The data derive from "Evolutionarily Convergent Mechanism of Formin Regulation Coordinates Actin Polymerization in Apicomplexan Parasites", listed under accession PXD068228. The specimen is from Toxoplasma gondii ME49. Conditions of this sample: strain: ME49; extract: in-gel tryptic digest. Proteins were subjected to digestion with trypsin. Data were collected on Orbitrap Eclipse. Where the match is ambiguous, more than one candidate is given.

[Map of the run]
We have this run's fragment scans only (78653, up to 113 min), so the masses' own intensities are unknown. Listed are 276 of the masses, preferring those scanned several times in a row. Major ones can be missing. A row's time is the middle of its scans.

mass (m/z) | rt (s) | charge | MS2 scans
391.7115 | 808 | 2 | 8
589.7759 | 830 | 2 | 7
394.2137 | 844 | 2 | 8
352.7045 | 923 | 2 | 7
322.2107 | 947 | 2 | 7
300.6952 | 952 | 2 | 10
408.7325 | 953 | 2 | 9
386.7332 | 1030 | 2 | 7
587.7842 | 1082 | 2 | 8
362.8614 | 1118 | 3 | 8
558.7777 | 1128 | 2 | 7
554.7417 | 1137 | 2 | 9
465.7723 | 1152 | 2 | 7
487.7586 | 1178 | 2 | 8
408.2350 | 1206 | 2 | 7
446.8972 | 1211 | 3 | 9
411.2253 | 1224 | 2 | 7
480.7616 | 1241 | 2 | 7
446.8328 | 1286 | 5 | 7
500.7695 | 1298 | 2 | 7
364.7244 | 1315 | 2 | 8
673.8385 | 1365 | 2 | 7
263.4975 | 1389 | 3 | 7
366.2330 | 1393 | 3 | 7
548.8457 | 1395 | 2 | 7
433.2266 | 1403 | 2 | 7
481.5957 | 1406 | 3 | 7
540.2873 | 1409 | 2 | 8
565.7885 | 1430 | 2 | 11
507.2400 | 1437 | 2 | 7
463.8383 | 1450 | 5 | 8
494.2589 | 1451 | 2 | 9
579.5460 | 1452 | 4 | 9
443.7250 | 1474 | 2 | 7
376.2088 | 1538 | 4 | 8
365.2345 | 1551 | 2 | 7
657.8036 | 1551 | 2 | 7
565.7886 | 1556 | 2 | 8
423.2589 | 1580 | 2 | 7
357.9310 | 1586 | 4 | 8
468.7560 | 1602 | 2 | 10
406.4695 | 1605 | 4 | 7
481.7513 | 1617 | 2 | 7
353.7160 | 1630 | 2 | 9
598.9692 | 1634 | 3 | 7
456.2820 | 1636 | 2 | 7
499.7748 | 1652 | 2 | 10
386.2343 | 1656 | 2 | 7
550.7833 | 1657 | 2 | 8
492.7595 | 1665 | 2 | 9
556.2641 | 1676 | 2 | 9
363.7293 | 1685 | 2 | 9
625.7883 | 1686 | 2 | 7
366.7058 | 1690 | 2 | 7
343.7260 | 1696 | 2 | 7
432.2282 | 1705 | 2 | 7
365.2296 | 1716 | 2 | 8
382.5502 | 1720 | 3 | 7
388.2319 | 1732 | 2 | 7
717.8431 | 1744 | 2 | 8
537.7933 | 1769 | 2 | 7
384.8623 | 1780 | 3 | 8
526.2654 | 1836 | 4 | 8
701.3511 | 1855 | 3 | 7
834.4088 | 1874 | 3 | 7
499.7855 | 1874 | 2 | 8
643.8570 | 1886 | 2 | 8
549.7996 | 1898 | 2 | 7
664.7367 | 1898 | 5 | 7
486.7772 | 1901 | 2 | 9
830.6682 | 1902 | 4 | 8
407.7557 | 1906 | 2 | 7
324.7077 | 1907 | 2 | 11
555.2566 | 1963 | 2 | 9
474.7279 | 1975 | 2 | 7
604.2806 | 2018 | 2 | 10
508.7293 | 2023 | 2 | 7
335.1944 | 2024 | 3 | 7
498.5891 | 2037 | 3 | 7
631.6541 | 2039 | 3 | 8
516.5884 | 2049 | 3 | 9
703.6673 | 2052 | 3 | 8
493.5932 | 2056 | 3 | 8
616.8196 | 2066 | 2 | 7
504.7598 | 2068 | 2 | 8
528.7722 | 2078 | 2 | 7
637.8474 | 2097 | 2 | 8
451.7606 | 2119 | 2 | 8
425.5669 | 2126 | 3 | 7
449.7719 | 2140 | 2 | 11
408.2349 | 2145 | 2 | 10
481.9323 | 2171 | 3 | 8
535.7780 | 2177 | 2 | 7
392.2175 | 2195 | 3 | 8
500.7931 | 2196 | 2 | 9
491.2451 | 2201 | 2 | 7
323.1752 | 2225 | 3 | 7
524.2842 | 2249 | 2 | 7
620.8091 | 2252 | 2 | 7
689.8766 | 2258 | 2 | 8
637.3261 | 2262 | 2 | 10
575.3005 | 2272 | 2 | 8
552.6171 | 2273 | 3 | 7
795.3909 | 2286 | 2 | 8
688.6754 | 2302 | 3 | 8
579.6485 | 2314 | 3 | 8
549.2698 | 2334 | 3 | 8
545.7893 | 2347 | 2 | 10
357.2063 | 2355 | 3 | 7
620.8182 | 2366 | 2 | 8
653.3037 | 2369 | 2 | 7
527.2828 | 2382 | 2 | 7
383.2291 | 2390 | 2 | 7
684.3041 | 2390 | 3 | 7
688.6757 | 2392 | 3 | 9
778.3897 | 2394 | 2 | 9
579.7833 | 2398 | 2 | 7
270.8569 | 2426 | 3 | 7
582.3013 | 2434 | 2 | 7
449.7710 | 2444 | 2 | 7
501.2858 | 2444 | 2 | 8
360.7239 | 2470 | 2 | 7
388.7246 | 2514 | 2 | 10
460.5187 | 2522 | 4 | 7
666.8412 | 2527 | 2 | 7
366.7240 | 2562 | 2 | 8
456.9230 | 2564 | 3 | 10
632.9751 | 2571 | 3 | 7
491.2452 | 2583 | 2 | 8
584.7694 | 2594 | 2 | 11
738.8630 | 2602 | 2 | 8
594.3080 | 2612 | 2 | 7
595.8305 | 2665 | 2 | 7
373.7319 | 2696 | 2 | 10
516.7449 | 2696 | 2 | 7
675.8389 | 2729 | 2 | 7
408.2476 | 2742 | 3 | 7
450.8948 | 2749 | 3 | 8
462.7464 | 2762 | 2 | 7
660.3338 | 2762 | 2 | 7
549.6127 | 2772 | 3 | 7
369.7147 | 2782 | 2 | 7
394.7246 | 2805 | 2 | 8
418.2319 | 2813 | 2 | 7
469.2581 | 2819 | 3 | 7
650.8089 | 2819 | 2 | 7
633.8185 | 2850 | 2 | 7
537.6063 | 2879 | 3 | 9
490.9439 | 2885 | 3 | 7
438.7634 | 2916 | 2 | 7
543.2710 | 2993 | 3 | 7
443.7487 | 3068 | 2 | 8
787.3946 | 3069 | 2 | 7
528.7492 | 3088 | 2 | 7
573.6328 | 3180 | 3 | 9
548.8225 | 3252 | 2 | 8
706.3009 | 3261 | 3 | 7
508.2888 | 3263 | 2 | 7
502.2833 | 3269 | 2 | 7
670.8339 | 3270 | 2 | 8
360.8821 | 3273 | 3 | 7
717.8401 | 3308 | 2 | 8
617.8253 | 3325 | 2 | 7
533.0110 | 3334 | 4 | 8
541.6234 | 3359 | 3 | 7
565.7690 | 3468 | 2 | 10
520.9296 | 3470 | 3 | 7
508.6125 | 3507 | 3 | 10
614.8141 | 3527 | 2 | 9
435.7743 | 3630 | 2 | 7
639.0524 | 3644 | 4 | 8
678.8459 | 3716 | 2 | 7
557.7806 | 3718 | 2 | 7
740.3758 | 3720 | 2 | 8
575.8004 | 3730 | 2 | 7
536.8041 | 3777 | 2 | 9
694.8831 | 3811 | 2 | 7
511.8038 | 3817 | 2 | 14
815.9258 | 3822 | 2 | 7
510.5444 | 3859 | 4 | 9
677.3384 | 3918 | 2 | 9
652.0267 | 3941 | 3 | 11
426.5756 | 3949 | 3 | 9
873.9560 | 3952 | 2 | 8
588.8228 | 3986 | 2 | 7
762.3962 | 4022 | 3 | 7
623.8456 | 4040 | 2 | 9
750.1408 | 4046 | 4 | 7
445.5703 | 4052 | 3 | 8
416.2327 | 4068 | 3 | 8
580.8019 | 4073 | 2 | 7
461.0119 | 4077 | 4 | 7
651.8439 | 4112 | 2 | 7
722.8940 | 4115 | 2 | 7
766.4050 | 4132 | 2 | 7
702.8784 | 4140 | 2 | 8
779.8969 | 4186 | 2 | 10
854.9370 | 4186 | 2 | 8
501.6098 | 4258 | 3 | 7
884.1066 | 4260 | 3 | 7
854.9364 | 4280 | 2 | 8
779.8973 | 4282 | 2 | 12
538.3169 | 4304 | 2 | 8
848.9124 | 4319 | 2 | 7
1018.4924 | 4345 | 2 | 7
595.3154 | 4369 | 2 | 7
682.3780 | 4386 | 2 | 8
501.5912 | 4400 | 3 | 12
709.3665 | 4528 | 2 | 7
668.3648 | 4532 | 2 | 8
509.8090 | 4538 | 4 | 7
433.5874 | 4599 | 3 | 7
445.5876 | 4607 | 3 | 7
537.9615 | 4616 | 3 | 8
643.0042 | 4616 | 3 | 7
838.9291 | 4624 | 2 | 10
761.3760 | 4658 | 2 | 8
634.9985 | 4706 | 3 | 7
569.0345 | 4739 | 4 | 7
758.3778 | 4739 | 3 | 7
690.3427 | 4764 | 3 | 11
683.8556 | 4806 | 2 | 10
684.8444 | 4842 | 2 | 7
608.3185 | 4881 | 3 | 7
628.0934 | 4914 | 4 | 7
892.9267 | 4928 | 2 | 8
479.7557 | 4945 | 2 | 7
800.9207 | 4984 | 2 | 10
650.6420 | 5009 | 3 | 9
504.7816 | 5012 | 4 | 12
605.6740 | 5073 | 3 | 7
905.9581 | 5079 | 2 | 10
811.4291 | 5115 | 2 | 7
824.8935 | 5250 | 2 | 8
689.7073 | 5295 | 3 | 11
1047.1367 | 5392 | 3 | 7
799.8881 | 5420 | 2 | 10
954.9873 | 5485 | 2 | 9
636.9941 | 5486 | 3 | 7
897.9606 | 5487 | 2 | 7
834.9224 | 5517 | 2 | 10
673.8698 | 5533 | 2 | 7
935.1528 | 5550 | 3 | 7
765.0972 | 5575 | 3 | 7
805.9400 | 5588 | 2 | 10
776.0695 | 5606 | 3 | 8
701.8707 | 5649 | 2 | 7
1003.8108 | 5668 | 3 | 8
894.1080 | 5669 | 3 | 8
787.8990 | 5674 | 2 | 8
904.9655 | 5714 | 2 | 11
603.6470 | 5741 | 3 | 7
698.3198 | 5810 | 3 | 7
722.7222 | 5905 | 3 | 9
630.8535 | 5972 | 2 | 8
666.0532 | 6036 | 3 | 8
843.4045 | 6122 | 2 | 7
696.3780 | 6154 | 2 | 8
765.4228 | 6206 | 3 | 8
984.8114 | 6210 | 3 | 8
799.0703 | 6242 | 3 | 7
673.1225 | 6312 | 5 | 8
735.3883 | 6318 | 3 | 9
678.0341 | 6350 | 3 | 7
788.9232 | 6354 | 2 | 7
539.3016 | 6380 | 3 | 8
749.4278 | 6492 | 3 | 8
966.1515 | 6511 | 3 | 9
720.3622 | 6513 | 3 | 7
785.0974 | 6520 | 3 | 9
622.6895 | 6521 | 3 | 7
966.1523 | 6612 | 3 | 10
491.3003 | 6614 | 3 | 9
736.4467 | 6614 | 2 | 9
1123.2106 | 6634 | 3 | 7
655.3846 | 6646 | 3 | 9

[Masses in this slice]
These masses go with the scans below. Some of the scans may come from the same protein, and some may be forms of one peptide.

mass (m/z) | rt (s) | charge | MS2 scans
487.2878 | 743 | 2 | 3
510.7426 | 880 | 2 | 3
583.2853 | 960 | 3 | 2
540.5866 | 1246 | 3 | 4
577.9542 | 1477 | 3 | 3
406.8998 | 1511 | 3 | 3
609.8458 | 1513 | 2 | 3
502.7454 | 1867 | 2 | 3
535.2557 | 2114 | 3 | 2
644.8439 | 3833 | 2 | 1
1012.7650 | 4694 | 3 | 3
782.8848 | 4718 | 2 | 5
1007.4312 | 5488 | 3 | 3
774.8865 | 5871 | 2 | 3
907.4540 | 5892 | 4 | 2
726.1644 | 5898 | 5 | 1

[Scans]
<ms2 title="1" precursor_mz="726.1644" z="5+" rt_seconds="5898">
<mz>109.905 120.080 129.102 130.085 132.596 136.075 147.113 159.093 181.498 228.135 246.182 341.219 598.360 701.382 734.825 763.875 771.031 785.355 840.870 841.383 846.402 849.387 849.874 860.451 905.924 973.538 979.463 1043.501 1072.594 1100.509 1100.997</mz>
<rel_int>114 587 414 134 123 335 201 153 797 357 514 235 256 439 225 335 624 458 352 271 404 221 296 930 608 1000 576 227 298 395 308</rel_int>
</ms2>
Fragment annotation: y1 +K 147.113, y2 +V 246.182, y6 701.382, y12++ 734.825, y13++ +T 785.355, y14++ +Q 849.387, y15++ +L 905.924, y16++ +F 979.463, y17++ +Q 1043.501, y18++ +N 1100.509, b5 598.360, b7 +DF 860.451, b8 +L 973.538, b9 +V 1072.594, y1-H2O 129.102, y1-NH3 130.085, y14-NH3++ 840.870, internal-VQ 228.135, internal-LVQ 341.219, F immonium 120.080, Y immonium 136.075
Sequences that fit:
1) IKQLDDFLVQVQNQFLQTC[Carbamidomethyl]HYSGYPDKDVK (probable, 90%)

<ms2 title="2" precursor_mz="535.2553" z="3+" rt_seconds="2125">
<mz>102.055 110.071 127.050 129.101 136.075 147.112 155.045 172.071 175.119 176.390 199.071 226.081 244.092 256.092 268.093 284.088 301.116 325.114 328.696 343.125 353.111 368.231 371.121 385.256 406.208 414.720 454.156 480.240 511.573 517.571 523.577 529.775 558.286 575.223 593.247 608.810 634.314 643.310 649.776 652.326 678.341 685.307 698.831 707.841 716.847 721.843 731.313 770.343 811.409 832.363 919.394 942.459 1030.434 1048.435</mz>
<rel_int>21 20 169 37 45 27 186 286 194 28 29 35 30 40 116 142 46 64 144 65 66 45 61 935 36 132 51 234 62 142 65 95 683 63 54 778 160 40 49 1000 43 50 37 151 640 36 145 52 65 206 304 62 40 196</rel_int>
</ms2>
Fragment annotation: y1 +R 175.119, y3 +PL 385.256, y5++ +RD 328.696, y7++ +GD 414.720, y8++ +M 480.240, y9++ +V 529.775, y10++ +G 558.286, y11++ +T 608.810, y12++ +S 652.326, y13++ +E 716.847, b2 +GN 172.071, b3 +E 301.116, y3-NH3 368.231, y7-NH3 811.409, y7-NH3++ 406.208, y13-H2O++ 707.841, b2-NH3 155.045, b3-NH3 284.088, b4-NH3 371.121, b13-H2O++ 649.776, internal-NE-H2O 226.081, internal-NE 244.092, E immonium 102.055
Sequences that fit:
1) GNESTGVMGDRDPLR (secure, 99%)

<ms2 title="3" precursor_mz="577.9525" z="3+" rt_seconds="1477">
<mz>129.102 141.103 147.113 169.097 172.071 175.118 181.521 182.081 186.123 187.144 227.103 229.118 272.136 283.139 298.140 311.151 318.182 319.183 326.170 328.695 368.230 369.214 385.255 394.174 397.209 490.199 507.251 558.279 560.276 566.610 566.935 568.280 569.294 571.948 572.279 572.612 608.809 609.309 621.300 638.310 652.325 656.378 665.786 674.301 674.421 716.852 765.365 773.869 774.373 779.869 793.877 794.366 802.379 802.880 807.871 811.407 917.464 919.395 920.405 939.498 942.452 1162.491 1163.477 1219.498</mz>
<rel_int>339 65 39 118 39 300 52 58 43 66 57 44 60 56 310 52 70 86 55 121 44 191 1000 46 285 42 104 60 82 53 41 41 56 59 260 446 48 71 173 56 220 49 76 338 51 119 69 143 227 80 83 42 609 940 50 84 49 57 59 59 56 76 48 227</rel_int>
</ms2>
Against scan 2, the neutral mass is about 128.09 Da heavier. The peaks in common include that scan's y1, y3, y5++, y10++, y11++, y12++ and y13++.
Fragment annotation: y1 +R 175.118, y3 +PL 385.255, y5 +RD 656.378, y5++ 328.695, y10++ 558.279, y11++ +T 608.809, y12++ +S 652.325, y13++ +E 716.852, y14++ +N 773.869, y15++ +G 802.379, b2 +KG 186.123, b7 674.301, y3-NH3 368.230, y7-NH3 811.407, y8-NH3 942.452, y14-NH3++ 765.365, y15-NH3++ 793.877, b2-NH3 169.097, b3-NH3 283.139, b13-NH3++ 665.786, prec-H2O+++ 571.948, prec-NH3+++ 572.279, internal-GN 172.071, internal-DR 272.136, internal-DPL 326.170, prec-NH3+++ 13C 572.612, y11++ 13C 609.309, y14++ 13C 774.373, y15++ 13C 802.880
Sequences that fit:
1) KGNESTGVMGDRDPLR (secure, 99%)

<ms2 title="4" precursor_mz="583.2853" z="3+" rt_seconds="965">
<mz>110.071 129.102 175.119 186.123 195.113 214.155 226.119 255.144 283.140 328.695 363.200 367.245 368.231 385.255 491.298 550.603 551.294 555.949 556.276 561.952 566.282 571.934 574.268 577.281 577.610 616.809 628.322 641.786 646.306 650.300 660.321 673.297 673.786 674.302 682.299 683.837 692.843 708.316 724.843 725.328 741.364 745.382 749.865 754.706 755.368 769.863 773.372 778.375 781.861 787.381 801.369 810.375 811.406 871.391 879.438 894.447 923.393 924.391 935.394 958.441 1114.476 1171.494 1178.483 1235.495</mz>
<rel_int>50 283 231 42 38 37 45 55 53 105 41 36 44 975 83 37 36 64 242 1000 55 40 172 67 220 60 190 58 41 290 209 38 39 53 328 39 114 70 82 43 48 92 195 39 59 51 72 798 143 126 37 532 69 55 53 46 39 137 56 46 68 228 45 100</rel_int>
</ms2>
Relative to scan 3, this peptide measures about 16.00 Da heavier. Recurring here: scan 3's b2, y1, y3 and y5++. Shifted by that mass, divided by the ion's charge: that scan's y10++ to 566.282, y11++ to 616.809, y12++ to 660.321, y13++ to 724.843, y14++ to 781.861.
Fragment annotation: y1 +R 175.119, y3 +PL 385.255, y5++ +RD 328.695, y10++ 566.282, y11++ +T 616.809, y12++ +S 660.321, y13++ +E 724.843, y14++ +N 781.861, y15++ +G 810.375, b2 +KG 186.123, b8 773.372, b13++ 682.299, y3-H2O 367.245, y3-NH3 368.231, y7-NH3 811.406, y8-NH3 958.441, y12-CH4SO++ 628.322, y13-CH4SO++ 692.843, y14-CH4SO++ 749.865, y15-CH4SO++ 778.375, y15-H2O++ 801.369, b3-NH3 283.140, b8-H2O 755.368, b13-H2O++ 673.297, b13-NH3++ 673.786, a8 745.382, prec-CH4SO+++ 561.952, prec-H2O+++ 577.281, prec-NH3+++ 577.610
Sequences that fit:
1) KGNESTGVM[Oxidation]GDRDPLR (secure, 99%)

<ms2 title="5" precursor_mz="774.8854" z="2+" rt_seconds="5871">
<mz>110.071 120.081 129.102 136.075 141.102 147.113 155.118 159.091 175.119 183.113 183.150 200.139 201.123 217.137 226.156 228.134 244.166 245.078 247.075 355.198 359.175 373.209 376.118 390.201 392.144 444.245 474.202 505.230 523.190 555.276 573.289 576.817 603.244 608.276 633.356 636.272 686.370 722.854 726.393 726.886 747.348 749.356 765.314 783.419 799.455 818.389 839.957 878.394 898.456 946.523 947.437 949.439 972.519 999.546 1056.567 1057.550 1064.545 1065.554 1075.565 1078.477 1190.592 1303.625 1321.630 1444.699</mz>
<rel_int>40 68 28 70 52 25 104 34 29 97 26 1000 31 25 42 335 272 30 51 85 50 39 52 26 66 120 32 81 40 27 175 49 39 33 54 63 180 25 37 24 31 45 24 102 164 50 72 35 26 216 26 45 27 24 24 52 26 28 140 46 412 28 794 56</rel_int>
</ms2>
Fragment annotation: y1 +K 147.113, y2 +P 244.166, y3 +E 373.209, y4 +A 444.245, y5 +E 573.289, y6 +I 686.370, y7 +L 799.455, y8 +F 946.523, y9 +E 1075.565, y10 +D 1190.592, y11 +M 1321.630, b2 +NI 228.134, b3 +M 359.175, b4 +D 474.202, b5 +E 603.244, y1-H2O 129.102, y2-H2O 226.156, y3-H2O 355.198, y5-H2O 555.276, y9-H2O 1057.550, y11-H2O 1303.625, a2 200.139, internal-DE 245.078, internal-MD 247.075, internal-MDE 376.118, internal-EFL 390.201, internal-DEF 392.144, internal-DEFL 505.230, internal-MDEF 523.190, F immonium 120.081
Sequences that fit:
1) NIMDEFLIEAEPK (secure, 99%)

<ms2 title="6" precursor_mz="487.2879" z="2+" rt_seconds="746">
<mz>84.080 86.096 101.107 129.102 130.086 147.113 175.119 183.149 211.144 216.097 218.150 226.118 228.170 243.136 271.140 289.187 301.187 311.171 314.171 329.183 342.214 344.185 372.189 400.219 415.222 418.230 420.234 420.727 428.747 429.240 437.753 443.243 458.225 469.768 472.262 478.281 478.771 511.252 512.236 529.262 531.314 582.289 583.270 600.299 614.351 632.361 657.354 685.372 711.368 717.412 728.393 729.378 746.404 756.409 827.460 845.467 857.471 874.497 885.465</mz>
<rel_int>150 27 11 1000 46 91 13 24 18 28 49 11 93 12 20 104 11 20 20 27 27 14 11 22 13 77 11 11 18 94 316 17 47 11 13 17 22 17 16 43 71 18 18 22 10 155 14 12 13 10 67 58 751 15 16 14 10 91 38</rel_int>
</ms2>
Fragment annotation: y1 +K 147.113, y2 +A 218.150, y3 +A 289.187, y4 +E 418.230, y5 +L 531.314, y6 +T 632.361, y7 +N 746.404, y8 +K 874.497, y8++ 437.753, b2 +VK 228.170, b3 +N 342.214, b8 827.460, y1-H2O 129.102, y1-NH3 130.086, y4-H2O 400.219, y6-H2O 614.351, y7-H2O 728.393, y7-NH3 729.378, y8-NH3 857.471, y8-H2O++ 428.747, y8-NH3++ 429.240, b2-NH3 211.144, prec-H2O++ 478.281, prec-NH3++ 478.771, internal-NT 216.097, internal-LE 243.136, internal-NTL-H2O 311.171, internal-LEA 314.171, internal-NTL 329.183, internal-TLEA 415.222, internal-NTLE 458.225, K-NH3 immonium 84.080, L/I immonium 86.096, K immonium 101.107
Sequences that fit:
1) VKNTLEAAK (secure, 99%)

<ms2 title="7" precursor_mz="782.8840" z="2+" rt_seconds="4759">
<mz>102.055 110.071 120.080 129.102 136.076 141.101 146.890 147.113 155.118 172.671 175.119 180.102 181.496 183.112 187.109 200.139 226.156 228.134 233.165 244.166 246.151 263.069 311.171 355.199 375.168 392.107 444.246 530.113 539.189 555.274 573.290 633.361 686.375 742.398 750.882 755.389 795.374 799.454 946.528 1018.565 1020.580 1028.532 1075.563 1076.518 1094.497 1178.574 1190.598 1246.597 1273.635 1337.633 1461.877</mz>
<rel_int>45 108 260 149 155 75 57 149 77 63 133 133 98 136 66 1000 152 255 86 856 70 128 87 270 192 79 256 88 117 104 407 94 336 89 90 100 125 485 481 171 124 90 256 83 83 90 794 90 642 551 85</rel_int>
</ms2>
Against scan 5, the neutral mass is about 16.00 Da heavier. The peaks in common include scan 5's y2, y4, y5, y6, y7, y8, y9 and y10. Shifted by that mass: scan 5's b3 to 375.168, y11 to 1337.633.
Fragment annotation: y1 +K 147.113, y2 +P 244.166, y4 +AE 444.246, y5 +E 573.290, y6 +I 686.375, y7 +L 799.454, y8 +F 946.528, y9 +E 1075.563, y10 +D 1190.598, y11 +M[Oxidation] 1337.633, b2 +NI 228.134, b3 +M[Oxidation] 375.168, y1-H2O 129.102, y2-H2O 226.156, y3-H2O 355.199, y5-H2O 555.274, y11-CH4SO 1273.635, b3-CH4SO 311.171, a2 200.139, prec-CH4SO++ 750.882, internal-M[Oxidation]D 263.069, E immonium 102.055, F immonium 120.080
Sequences that fit:
1) NIM[Oxidation]DEFLIEAEPK (secure, 99%)

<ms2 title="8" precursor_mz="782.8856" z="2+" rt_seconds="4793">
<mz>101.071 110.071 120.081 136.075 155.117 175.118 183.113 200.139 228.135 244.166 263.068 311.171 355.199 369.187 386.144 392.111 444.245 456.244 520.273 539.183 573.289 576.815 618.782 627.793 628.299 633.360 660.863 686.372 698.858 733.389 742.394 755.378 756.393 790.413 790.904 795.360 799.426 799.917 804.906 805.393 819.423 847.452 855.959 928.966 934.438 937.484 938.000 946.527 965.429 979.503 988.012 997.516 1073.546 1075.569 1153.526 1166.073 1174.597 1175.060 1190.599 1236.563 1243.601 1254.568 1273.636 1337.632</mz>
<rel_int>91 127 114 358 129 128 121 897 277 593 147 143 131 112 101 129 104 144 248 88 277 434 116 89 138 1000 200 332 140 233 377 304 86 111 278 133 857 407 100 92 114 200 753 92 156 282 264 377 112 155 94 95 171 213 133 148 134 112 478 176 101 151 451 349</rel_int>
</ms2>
The same precursor as scan 7. The peaks in common include scan 7's y2, y4, y5, y6, y8, y9, y10 and y11.
Fragment annotation: y2 +PK 244.166, y4 +AE 444.245, y5 +E 573.289, y6 +I 686.372, y8 +FL 946.527, y9 +E 1075.569, y10 +D 1190.599, y11 +M[Oxidation] 1337.632, b2 +NI 228.135, y3-H2O 355.199, y11-CH4SO 1273.636, b3-CH4SO 311.171, a2 200.139, internal-M[Oxidation]DE 392.111, internal-M[Oxidation]DEF 539.183, F immonium 120.081
Sequences that fit:
1) NIM[Oxidation]DEFLIEAEPK (secure, 99%)

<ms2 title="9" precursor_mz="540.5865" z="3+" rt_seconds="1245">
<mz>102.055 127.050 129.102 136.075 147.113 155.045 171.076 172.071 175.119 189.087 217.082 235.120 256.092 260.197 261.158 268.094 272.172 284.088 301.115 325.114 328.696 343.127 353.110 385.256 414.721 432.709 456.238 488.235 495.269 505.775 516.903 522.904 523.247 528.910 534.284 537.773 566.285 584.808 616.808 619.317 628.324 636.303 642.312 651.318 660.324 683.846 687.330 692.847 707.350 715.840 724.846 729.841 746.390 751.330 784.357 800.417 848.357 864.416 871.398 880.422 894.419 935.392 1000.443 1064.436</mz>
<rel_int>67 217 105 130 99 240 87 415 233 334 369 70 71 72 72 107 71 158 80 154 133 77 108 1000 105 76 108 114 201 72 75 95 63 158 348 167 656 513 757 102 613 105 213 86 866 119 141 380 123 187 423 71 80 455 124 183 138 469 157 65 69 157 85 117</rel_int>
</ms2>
Against scan 2, this peptide measures about 15.99 Da heavier. The peaks in common include scan 2's b2, b3, y1, y3, y5++ and y7++. Shifted by that mass, divided by the ion's charge: scan 2's y8++ to 488.235, y9++ to 537.773, y10++ to 566.285, y11++ to 616.808, y12++ to 660.324.
Fragment annotation: y1 +R 175.119, y3 +PL 385.256, y5++ +RD 328.696, y7++ +GD 414.721, y8++ +M[Oxidation] 488.235, y9++ +V 537.773, y10++ +G 566.285, y11++ +T 616.808, y12++ +S 660.324, y13++ +E 724.846, b2 +GN 172.071, b3 +E 301.115, y8-CH4SO++ 456.238, y9-CH4SO++ 505.775, y10-CH4SO++ 534.284, y11-CH4SO++ 584.808, y12-CH4SO++ 628.324, y12-H2O++ 651.318, y13-CH4SO++ 692.847, y13-H2O++ 715.840, b2-NH3 155.045, b3-NH3 284.088, internal-ST-H2O 171.076, internal-ST 189.087, internal-ES 217.082, E immonium 102.055
Sequences that fit:
1) GNESTGVM[Oxidation]GDRDPLR (secure, 99%)

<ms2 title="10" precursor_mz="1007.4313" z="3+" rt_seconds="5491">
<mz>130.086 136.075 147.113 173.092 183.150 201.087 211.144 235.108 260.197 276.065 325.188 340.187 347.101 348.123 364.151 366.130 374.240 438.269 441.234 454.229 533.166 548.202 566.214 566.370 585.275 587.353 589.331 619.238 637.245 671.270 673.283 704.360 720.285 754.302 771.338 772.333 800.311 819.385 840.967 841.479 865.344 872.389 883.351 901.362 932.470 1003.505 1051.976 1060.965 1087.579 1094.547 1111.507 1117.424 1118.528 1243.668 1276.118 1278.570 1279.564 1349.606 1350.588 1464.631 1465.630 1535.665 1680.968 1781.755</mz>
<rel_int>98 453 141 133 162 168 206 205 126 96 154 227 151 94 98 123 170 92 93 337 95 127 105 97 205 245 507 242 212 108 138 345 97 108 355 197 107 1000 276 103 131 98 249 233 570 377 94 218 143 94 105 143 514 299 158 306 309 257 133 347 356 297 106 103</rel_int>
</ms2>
Fragment annotation: y1 +K 147.113, y2 +L 260.197, y3 +N 374.240, y5 +SQ 589.331, y6 +D 704.360, y7 +D 819.385, y8 +I 932.470, y9 +A 1003.505, y10 +D 1118.528, y11 +C[Carbamidomethyl] 1278.570, y12 +A 1349.606, y13 +D 1464.631, y14 +A 1535.665, b2 +EA 201.087, b3 +Y 364.151, b5 +SD 566.214, b6 +A 637.245, b7 +Y 800.311, b8 +T 901.362, b10 +PL 1111.507, y1-NH3 130.086, b5-H2O 548.202, b6-H2O 619.238, b8-H2O 883.351, a2 173.092, internal-PL-CO 183.150, internal-PL 211.144, internal-AY 235.108, internal-C[Carbamidomethyl]D 276.065, internal-PLE 340.187, internal-DAC[Carbamidomethyl] 347.101, internal-YSD 366.130, internal-TPLE 441.234, internal-PLEN 454.229, internal-PLENM 585.275, Y immonium 136.075, y11 13C 1279.564, y13 13C 1465.630
Sequences that fit:
1) EAYSDAYTPLENMADAC[Carbamidomethyl]DAIDDSQNLK (secure, 99%)

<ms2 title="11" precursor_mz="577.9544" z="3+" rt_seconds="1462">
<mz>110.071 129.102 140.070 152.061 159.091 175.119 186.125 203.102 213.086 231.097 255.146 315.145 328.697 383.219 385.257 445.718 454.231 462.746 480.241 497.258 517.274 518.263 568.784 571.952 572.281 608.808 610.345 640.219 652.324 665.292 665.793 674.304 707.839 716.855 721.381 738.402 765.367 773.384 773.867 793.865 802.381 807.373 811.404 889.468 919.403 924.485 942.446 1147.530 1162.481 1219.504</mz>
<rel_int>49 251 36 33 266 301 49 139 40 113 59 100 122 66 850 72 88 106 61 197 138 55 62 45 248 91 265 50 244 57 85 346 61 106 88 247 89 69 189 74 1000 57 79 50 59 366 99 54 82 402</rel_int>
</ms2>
Same precursor as scan 3 and at about the same time. Recurring here: that scan's y1, y3, y5++, y11++, y12++, y13++, y14++ and y15++.
Fragment annotation: y1 +R 175.119, y3 +PL 385.257, y5++ +RD 328.697, y8++ +MGD 480.241, y11++ +TGV 608.808, y12++ +S 652.324, y13++ +E 716.855, y14++ +N 773.867, y15++ +G 802.381, b2 +KG 186.125, b7 674.304, b8 +V 773.384, y7-NH3 811.404, y8-NH3 942.446, y13-H2O++ 707.839, y14-NH3++ 765.367, y15-NH3++ 793.865, b13-H2O++ 665.292, b13-NH3++ 665.793, prec-H2O+++ 571.952, prec-NH3+++ 572.281, internal-DP 213.086
Sequences that fit:
1) KGNESTGVMGDRDPLR (secure, 99%)

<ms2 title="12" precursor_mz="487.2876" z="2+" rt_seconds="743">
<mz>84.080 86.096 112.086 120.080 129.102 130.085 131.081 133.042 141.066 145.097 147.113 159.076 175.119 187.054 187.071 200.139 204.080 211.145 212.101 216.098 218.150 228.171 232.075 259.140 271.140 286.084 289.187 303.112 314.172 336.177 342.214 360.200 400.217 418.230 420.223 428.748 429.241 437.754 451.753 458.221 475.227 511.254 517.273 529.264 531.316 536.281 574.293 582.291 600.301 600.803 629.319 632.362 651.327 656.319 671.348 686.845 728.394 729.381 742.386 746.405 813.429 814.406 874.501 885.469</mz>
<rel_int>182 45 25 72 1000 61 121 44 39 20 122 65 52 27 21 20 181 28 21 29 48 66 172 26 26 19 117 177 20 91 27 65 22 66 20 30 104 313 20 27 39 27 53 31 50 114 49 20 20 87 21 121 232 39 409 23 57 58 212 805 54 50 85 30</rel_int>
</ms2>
The same precursor as scan 6 and at about the same time. Shared peaks include that scan's y2, y3, y4, y5, y6, y7, y8 and y8++.
Fragment annotation: y1 +K 147.113, y2 +A 218.150, y3 +A 289.187, y4 +E 418.230, y5 +L 531.316, y6 +T 632.362, y7 +N 746.405, y8 +K 874.501, y8++ 437.754, b2 +VK 228.171, b3 +N 342.214, y1-H2O 129.102, y1-NH3 130.085, y2-H2O 200.139, y4-H2O 400.217, y7-H2O 728.394, y7-NH3 729.381, y8-H2O++ 428.748, y8-NH3++ 429.241, b2-NH3 211.145, internal-LEA 314.172, internal-NTLE 458.221, K-NH3 immonium 84.080, L/I immonium 86.096
Sequences that fit:
1) VKNTLEAAK (secure, 99%)

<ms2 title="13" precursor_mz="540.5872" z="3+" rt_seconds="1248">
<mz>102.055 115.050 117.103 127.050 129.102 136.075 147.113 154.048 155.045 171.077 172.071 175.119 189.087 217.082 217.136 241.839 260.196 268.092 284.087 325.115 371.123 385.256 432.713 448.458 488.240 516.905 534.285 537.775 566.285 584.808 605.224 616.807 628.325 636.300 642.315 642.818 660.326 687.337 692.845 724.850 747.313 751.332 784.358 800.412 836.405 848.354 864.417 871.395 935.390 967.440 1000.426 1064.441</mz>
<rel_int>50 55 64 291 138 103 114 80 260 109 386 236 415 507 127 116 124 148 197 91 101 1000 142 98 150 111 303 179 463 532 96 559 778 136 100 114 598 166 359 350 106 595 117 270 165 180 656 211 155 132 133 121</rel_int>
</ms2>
Same precursor as scan 9 and at about the same time. The peaks in common include that scan's y1, y3, y8++, y9++, y10++, y11++, y12++ and y13++.
Fragment annotation: y1 +R 175.119, y3 +PL 385.256, y8++ 488.240, y9++ +V 537.775, y10++ +G 566.285, y11++ +T 616.807, y12++ +S 660.326, y13++ +E 724.850, b2 +GN 172.071, y10-CH4SO++ 534.285, y11-CH4SO++ 584.808, y12-CH4SO++ 628.325, y13-CH4SO++ 692.845, b2-NH3 155.045, b3-NH3 284.087, b4-NH3 371.123, E immonium 102.055
Sequences that fit:
1) GNESTGVM[Oxidation]GDRDPLR (secure, 99%)

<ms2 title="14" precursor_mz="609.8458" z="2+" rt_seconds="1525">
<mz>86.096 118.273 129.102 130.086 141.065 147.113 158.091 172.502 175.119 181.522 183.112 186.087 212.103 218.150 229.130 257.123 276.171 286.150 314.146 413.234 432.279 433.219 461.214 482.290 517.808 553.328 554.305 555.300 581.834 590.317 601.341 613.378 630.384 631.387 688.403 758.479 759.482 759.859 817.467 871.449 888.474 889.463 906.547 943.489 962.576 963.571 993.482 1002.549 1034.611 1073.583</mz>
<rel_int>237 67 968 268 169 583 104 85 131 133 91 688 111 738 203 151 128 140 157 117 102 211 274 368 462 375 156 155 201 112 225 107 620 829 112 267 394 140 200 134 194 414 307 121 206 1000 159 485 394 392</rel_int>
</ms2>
Fragment annotation: y1 +K 147.113, y2 +A 218.150, y4 +TL 432.279, y6 +PT 630.384, y7 +K 758.479, y9 +GF 962.576, b3 +GGA 186.087, b4 +A 257.123, b5 +G 314.146, b6 +F 461.214, b10 888.474, y1-H2O 129.102, y1-NH3 130.086, b7-H2O++ 286.150, a3 158.091, a4 229.130, a6 433.219, prec-NH3++ 601.341, L/I immonium 86.096
Sequences that fit:
1) GGAAGFKPTTLAK (secure, 99%)

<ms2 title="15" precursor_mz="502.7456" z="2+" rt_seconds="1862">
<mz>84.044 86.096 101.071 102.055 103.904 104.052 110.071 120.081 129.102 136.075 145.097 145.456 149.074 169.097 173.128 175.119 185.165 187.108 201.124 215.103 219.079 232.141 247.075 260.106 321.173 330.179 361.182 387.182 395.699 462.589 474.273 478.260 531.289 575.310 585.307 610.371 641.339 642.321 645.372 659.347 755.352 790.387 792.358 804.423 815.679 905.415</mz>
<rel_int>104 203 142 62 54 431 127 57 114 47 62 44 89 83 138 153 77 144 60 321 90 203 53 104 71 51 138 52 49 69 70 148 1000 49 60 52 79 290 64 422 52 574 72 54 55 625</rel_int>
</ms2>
Fragment annotation: y1 +R 175.119, y2 +G 232.141, y3 +E 361.182, y5 +GI 531.289, y6 +Q 659.347, y6++ 330.179, y7 +M 790.387, y7++ 395.699, y8 +D 905.415, b2 +VD 215.103, y6-H2O 641.339, y6-NH3 642.321, y6-H2O++ 321.173, y7-NH3++ 387.182, a2 187.108, internal-DM-CO 219.079, internal-DM 247.075, internal-MQ 260.106, E-H2O immonium 84.044, L/I immonium 86.096, Q immonium 101.071, E immonium 102.055, M immonium 104.052
Sequences that fit:
1) VDMQGIEGR (secure, 99%)

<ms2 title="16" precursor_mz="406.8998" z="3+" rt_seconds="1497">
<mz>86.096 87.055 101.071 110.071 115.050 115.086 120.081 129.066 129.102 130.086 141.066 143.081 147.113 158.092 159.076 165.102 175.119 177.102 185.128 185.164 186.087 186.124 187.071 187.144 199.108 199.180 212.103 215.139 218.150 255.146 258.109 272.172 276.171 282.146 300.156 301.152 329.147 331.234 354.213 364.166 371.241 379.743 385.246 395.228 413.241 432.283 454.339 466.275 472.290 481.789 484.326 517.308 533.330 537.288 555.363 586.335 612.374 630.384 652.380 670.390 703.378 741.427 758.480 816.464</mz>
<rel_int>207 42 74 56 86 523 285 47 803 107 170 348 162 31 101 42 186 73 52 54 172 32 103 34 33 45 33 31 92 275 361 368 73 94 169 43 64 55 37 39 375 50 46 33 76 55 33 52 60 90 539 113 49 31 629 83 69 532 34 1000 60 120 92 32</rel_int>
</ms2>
The same neutral mass as scan 14, in a different charge state and at about the same time. The peaks in common include that scan's b3, y1, y2, y4, y6 and y7.
Fragment annotation: y1 +K 147.113, y2 +A 218.150, y3 +L 331.234, y4 +T 432.283, y5 +T 533.330, y6 +P 630.384, y7 +K 758.480, y7++ 379.743, y9++ +GF 481.789, y10++ +A 517.308, b2 +GG 115.050, b3 +A 186.087, y1-H2O 129.102, y1-NH3 130.086, y6-H2O 612.374, a2 87.055, a3 158.092, internal-PTT-H2O 282.146, internal-PTT 300.156, internal-PTTL 413.241, L/I immonium 86.096, F immonium 120.081
Sequences that fit:
1) GGAAGFKPTTLAK (secure, 99%)
Likely interfering peptide: AADALVPR, charge 2, m/z 406.74; its peaks: b2 143.081, y1 175.119, b3 258.109, y2 272.172, b4 329.147, y3 371.241, y4 484.326, y5 555.363, y6 670.390, y7 741.427

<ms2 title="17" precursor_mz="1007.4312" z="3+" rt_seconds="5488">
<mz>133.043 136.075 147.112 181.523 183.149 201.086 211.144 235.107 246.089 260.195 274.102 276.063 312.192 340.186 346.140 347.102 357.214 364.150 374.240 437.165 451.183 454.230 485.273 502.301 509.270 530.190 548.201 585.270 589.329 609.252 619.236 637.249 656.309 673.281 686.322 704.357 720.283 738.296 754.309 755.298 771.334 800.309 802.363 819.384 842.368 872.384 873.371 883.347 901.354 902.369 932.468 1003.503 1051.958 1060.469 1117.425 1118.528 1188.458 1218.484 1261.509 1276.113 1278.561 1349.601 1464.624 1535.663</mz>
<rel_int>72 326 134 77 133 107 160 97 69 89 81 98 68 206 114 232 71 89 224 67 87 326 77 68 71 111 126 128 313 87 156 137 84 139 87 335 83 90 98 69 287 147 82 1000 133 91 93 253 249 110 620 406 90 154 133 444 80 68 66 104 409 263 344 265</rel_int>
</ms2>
Same precursor as scan 10 and at about the same time. The peaks in common include scan 10's y7, y8, y9, y10, y11, y12, y13 and y14.
Fragment annotation: y1 +K 147.112, y2 +L 260.195, y3 +N 374.240, y4 +Q 502.301, y5 +S 589.329, y6 +D 704.357, y7 +D 819.384, y8 +I 932.468, y9 +A 1003.503, y10 +D 1118.528, y11 +C[Carbamidomethyl] 1278.561, y12 +A 1349.601, y13 +D 1464.624, y14 +A 1535.663, y19++ 1060.469, b2 +EA 201.086, b3 +Y 364.150, b4 +S 451.183, b6 +DA 637.249, b7 +Y 800.309, b8 +T 901.354, y3-NH3 357.214, y4-NH3 485.273, y7-NH3 802.363, y19-NH3++ 1051.958, b3-H2O 346.140, b5-H2O 548.201, b6-H2O 619.236, b8-H2O 883.347, a6 609.252, internal-PL-CO 183.149, internal-PL 211.144, internal-AY 235.107, internal-NM 246.089, internal-SDA 274.102, internal-C[Carbamidomethyl]D 276.063, internal-TPL 312.192, internal-PLE 340.186, internal-DAC[Carbamidomethyl] 347.102, internal-AYSD 437.165, internal-PLEN 454.230, internal-PLENM 585.270, internal-PLENMA 656.309, C(cam) immonium 133.043, Y immonium 136.075
Sequences that fit:
1) EAYSDAYTPLENMADAC[Carbamidomethyl]DAIDDSQNLK (secure, 99%)

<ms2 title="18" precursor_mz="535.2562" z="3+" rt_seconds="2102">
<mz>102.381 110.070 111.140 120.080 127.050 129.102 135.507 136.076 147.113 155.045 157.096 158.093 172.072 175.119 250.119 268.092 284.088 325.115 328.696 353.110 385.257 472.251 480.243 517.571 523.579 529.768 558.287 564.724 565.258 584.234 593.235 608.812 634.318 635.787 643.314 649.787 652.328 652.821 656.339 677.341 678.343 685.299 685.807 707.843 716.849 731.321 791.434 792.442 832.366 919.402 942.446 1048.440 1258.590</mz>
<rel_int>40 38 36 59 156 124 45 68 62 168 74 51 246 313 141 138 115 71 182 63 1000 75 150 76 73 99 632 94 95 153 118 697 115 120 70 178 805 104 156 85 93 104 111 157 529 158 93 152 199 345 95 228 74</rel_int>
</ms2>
The same precursor as scan 2 and at about the same time. Recurring here: that scan's y3, y5++, y8++, y9++, y10++, y11++, y12++ and y13++.
Fragment annotation: y1 +R 175.119, y3 +PL 385.257, y5++ +RD 328.696, y8++ +MGD 480.243, y9++ +V 529.768, y10++ +G 558.287, y11++ +T 608.812, y12++ +S 652.328, y13++ +E 716.849, b2 +GN 172.072, y1-NH3 158.093, y8-NH3 942.446, y12-H2O++ 643.314, y13-H2O++ 707.843, b2-NH3 155.045, b3-NH3 284.088, b13-H2O++ 649.787, internal-GV-CO 129.102, internal-GV 157.096
Sequences that fit:
1) GNESTGVMGDRDPLR (secure, 99%)

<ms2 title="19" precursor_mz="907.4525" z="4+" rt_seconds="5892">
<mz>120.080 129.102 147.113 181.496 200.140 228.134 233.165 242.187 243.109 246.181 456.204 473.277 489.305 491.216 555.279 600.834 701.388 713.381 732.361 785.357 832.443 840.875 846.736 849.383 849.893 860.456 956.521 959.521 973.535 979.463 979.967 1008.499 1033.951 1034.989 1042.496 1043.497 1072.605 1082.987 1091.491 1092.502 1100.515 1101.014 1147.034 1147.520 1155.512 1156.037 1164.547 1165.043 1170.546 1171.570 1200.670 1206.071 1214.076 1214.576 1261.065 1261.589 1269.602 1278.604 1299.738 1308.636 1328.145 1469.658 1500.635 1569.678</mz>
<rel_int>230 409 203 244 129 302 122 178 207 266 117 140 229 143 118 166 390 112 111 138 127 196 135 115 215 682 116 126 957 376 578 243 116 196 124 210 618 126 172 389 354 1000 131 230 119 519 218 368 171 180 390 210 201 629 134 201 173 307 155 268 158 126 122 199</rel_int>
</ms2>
Same neutral mass as scan 1, in a different charge state and at about the same time. Shared peaks include that scan's y1, y2, y6, y13++, y14++, y16++, y17++ and y18++.
Fragment annotation: y1 +K 147.113, y2 +V 246.181, y4 +KD 489.305, y6 +PD 701.388, y9 +SGY 1008.499, y10 +Y 1171.570, y11 +H 1308.636, y13 +TC[Carbamidomethyl] 1569.678, y13++ 785.357, y14++ +Q 849.383, y16++ +FL 979.463, y17++ +Q 1043.497, y18++ +N 1100.515, y19++ +Q 1164.547, y20++ +V 1214.076, b2 +IK 242.187, b6 713.381, b7 +F 860.456, b8 +L 973.535, b9 +V 1072.605, b10 +Q 1200.670, b10++ 600.834, b11 +V 1299.738, y1-H2O 129.102, y14-NH3++ 840.875, y17-NH3++ 1034.989, y18-H2O++ 1091.491, y19-NH3++ 1156.037, y21-NH3++ 1269.602, b4-H2O++ 233.165, b8-NH3 956.521, internal-VQ-CO 200.140, internal-VQ 228.134, internal-QN 243.109, internal-LDDF 491.216, internal-PDKDV 555.279, F immonium 120.080, y16++ 13C 979.967, y19++ 13C 1165.043
Sequences that fit:
1) IKQLDDFLVQVQNQFLQTC[Carbamidomethyl]HYSGYPDKDVK (secure, 99%)

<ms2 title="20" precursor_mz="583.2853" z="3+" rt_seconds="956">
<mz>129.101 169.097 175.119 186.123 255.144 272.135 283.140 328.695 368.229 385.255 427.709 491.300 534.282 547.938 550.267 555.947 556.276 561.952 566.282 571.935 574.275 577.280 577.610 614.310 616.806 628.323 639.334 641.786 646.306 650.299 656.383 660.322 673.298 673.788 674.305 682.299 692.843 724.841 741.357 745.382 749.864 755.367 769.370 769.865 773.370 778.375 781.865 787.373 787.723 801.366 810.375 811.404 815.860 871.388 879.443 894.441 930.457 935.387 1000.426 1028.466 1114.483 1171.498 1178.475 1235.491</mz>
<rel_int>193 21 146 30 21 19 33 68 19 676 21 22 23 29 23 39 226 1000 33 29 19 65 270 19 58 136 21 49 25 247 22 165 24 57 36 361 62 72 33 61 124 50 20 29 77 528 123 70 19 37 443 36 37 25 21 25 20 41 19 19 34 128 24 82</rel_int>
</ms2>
Same precursor as scan 4 and at about the same time. Recurring here: that scan's y3, y5++, y10++, y11++, y12++, y13++, y14++ and y15++.
Fragment annotation: y1 +R 175.119, y3 +PL 385.255, y5 +RD 656.383, y5++ 328.695, y10++ 566.282, y11++ +T 616.806, y12++ +S 660.322, y13++ +E 724.841, y14++ +N 781.865, y15++ +G 810.375, b2 +KG 186.123, b7 674.305, b13++ 682.299, b15++ +PL 787.373, y3-NH3 368.229, y7-NH3 811.404, y10-CH4SO++ 534.282, y12-CH4SO++ 628.323, y13-CH4SO++ 692.843, y14-CH4SO++ 749.864, y15-CH4SO++ 778.375, y15-H2O++ 801.366, b2-NH3 169.097, b3-NH3 283.140, b8-H2O 755.367, b11-CH4SO 1028.466, b13-H2O++ 673.298, b13-NH3++ 673.788, prec-CH4SO+++ 561.952, prec-H2O+++ 577.280, prec-NH3+++ 577.610, internal-DR 272.135
Sequences that fit:
1) KGNESTGVM[Oxidation]GDRDPLR (secure, 99%)

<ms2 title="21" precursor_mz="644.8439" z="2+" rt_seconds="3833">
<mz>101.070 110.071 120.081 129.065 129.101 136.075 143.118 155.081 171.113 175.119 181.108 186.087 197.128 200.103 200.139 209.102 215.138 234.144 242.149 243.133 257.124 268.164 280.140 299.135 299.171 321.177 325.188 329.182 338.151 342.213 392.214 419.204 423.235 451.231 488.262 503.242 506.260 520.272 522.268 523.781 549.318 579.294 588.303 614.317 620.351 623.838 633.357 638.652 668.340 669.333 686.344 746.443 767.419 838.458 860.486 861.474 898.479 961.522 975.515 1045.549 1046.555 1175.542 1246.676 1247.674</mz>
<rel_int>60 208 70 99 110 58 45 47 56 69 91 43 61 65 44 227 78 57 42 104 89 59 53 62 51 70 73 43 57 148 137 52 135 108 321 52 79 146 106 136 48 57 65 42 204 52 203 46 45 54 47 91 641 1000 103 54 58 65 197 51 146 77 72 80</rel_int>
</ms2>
Fragment annotation: y1 +R 175.119, y4 +LNF 549.318, y5 +A 620.351, y6 +F 767.419, y7 +A 838.458, y8 +H 975.515, y8++ 488.262, y9 +A 1046.555, y9++ 523.781, y10++ +E 588.303, b2 +LE 243.133, b4 +AH 451.231, b5 +A 522.268, b6 +F 669.333, y3-NH3 419.204, y10-H2O++ 579.294, a2 215.138, a4 423.235, internal-AH-CO 181.108, internal-AH 209.102, internal-AHA 280.140, internal-ALN 299.171, H immonium 110.071, F immonium 120.081
Sequences that fit:
1) LEAHAFALNFR (secure, 99%)

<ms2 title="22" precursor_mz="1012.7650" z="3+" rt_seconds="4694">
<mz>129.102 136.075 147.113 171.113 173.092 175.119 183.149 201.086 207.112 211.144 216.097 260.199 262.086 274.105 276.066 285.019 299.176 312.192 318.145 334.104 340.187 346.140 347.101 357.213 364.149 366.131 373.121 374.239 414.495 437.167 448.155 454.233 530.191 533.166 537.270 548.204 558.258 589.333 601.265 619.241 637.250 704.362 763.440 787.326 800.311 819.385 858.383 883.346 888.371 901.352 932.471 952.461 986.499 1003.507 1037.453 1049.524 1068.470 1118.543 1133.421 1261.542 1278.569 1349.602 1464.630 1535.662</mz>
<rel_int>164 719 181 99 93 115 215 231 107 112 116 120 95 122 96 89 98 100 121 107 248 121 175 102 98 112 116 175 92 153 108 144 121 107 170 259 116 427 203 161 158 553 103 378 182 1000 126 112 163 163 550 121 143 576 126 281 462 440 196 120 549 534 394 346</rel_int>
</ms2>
Against scan 10, this peptide measures about 16.00 Da heavier. Shared peaks include that scan's y7, y8, y9, y10, y11, y12, y13 and y14.
Fragment annotation: y1 +K 147.113, y2 +L 260.199, y3 +N 374.239, y5 +SQ 589.333, y6 +D 704.362, y7 +D 819.385, y8 +I 932.471, y9 +A 1003.507, y10 +D 1118.543, y11 +C[Carbamidomethyl] 1278.569, y12 +A 1349.602, y13 +D 1464.630, y14 +A 1535.662, y19++ 1068.470, b2 +EA 201.086, b3 +Y 364.149, b6 +SDA 637.250, b7 +Y 800.311, b8 +T 901.352, y1-H2O 129.102, y3-NH3 357.213, y11-NH3 1261.542, b3-H2O 346.140, b5-H2O 548.204, b6-H2O 619.241, b8-H2O 883.346, a2 173.092, internal-PL-CO 183.149, internal-PL 211.144, internal-SQ 216.097, internal-NM[Oxidation] 262.086, internal-SDA 274.105, internal-C[Carbamidomethyl]D 276.066, internal-TPL 312.192, internal-PLE 340.187, internal-DAC[Carbamidomethyl] 347.101, internal-YSD 366.131, internal-AYSD 437.167, internal-PLEN 454.233, internal-PLENM[Oxidation] 601.265, Y immonium 136.075
Sequences that fit:
1) EAYSDAYTPLENM[Oxidation]ADAC[Carbamidomethyl]DAIDDSQNLK (secure, 99%)

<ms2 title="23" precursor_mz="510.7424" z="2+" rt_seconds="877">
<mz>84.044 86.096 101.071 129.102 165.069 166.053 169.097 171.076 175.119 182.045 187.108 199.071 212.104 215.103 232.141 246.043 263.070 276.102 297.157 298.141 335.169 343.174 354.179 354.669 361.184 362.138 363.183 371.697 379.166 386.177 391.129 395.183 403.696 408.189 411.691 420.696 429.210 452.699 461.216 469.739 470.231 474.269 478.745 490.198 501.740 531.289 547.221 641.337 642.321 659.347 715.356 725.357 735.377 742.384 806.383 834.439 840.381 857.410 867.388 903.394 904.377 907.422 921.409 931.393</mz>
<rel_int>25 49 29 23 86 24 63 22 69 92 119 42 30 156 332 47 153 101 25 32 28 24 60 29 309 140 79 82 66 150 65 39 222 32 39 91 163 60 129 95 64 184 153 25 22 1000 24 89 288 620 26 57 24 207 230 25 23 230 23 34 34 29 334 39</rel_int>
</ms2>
Compared with scan 15, the neutral mass is about 15.99 Da heavier. Recurring here: scan 15's b2, y1, y2, y3, y5 and y6. Shifted by that mass, divided by the ion's charge: that scan's y7 to 806.383, y7++ to 403.696, y8 to 921.409.
Fragment annotation: y1 +R 175.119, y2 +G 232.141, y3 +E 361.184, y4 +I 474.269, y5 +G 531.289, y6 +Q 659.347, y7 +M[Oxidation] 806.383, y7++ 403.696, y8 +D 921.409, b2 +VD 215.103, b3 +M[Oxidation] 362.138, b4 +Q 490.198, b5 +G 547.221, y3-H2O 343.174, y6-H2O 641.337, y6-NH3 642.321, y7-CH4SO 742.384, y7-CH4SO++ 371.697, y7-NH3++ 395.183, y8-CH4SO 857.410, y8-H2O 903.394, y8-NH3 904.377, y8-NH3++ 452.699, b3-CH4SO 298.141, a2 187.108, prec-CH4SO++ 478.745, prec-H2O++ 501.740, internal-DM[Oxidation] 263.070, internal-M[Oxidation]Q 276.102, internal-DM[Oxidation]Q 391.129, E-H2O immonium 84.044, L/I immonium 86.096, Q immonium 101.071
Sequences that fit:
1) VDM[Oxidation]QGIEGR (secure, 99%)

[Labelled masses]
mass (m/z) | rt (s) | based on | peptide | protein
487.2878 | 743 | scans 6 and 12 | VKNTLEAAK | Formin FRM1 (A0A7J6K581)
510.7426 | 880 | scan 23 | VDM[Oxidation]QGIEGR | Formin FRM1 (A0A7J6K581)
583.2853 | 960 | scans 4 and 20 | KGNESTGVM[Oxidation]GDRDPLR | Formin FRM1 (A0A7J6K581)
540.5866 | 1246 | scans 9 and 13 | GNESTGVM[Oxidation]GDRDPLR | Formin FRM1 (A0A7J6K581)
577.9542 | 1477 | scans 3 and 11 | KGNESTGVMGDRDPLR | Formin FRM1 (A0A7J6K581)
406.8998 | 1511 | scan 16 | GGAAGFKPTTLAK | Formin FRM1 (A0A7J6K581)
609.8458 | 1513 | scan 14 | GGAAGFKPTTLAK | Formin FRM1 (A0A7J6K581)
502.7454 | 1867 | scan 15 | VDMQGIEGR | Formin FRM1 (A0A7J6K581)
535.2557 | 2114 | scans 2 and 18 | GNESTGVMGDRDPLR | Formin FRM1 (A0A7J6K581)
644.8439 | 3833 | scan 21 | LEAHAFALNFR | Formin FRM1 (A0A7J6K581)
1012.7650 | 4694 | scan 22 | EAYSDAYTPLENM[Oxidation]ADAC[Carbamidomethyl]DAIDDSQNLK | Formin FRM1 (A0A7J6K581)
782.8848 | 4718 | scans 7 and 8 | NIM[Oxidation]DEFLIEAEPK | Formin FRM1 (A0A7J6K581)
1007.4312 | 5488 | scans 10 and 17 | EAYSDAYTPLENMADAC[Carbamidomethyl]DAIDDSQNLK | Formin FRM1 (A0A7J6K581)
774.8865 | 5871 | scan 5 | NIMDEFLIEAEPK | Formin FRM1 (A0A7J6K581)
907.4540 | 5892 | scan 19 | IKQLDDFLVQVQNQFLQTC[Carbamidomethyl]HYSGYPDKDVK | Formin FRM1 (A0A7J6K581)
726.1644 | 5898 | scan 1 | IKQLDDFLVQVQNQFLQTC[Carbamidomethyl]HYSGYPDKDVK | Formin FRM1 (A0A7J6K581)

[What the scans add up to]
- Scans 1, 2, 3, 4, 5, 6, 7, 8, 9, 10, 11, 12, 13, 14, 15, 16, 17, 18, 19, 20, 21, 22 and 23: 9 peptides of Formin FRM1 (TGRH88_033580, A0A7J6K581). These scans cover residues 4752-4789, 4810-4822, 4867-4875 and 4886-4953 of its 5011 residues.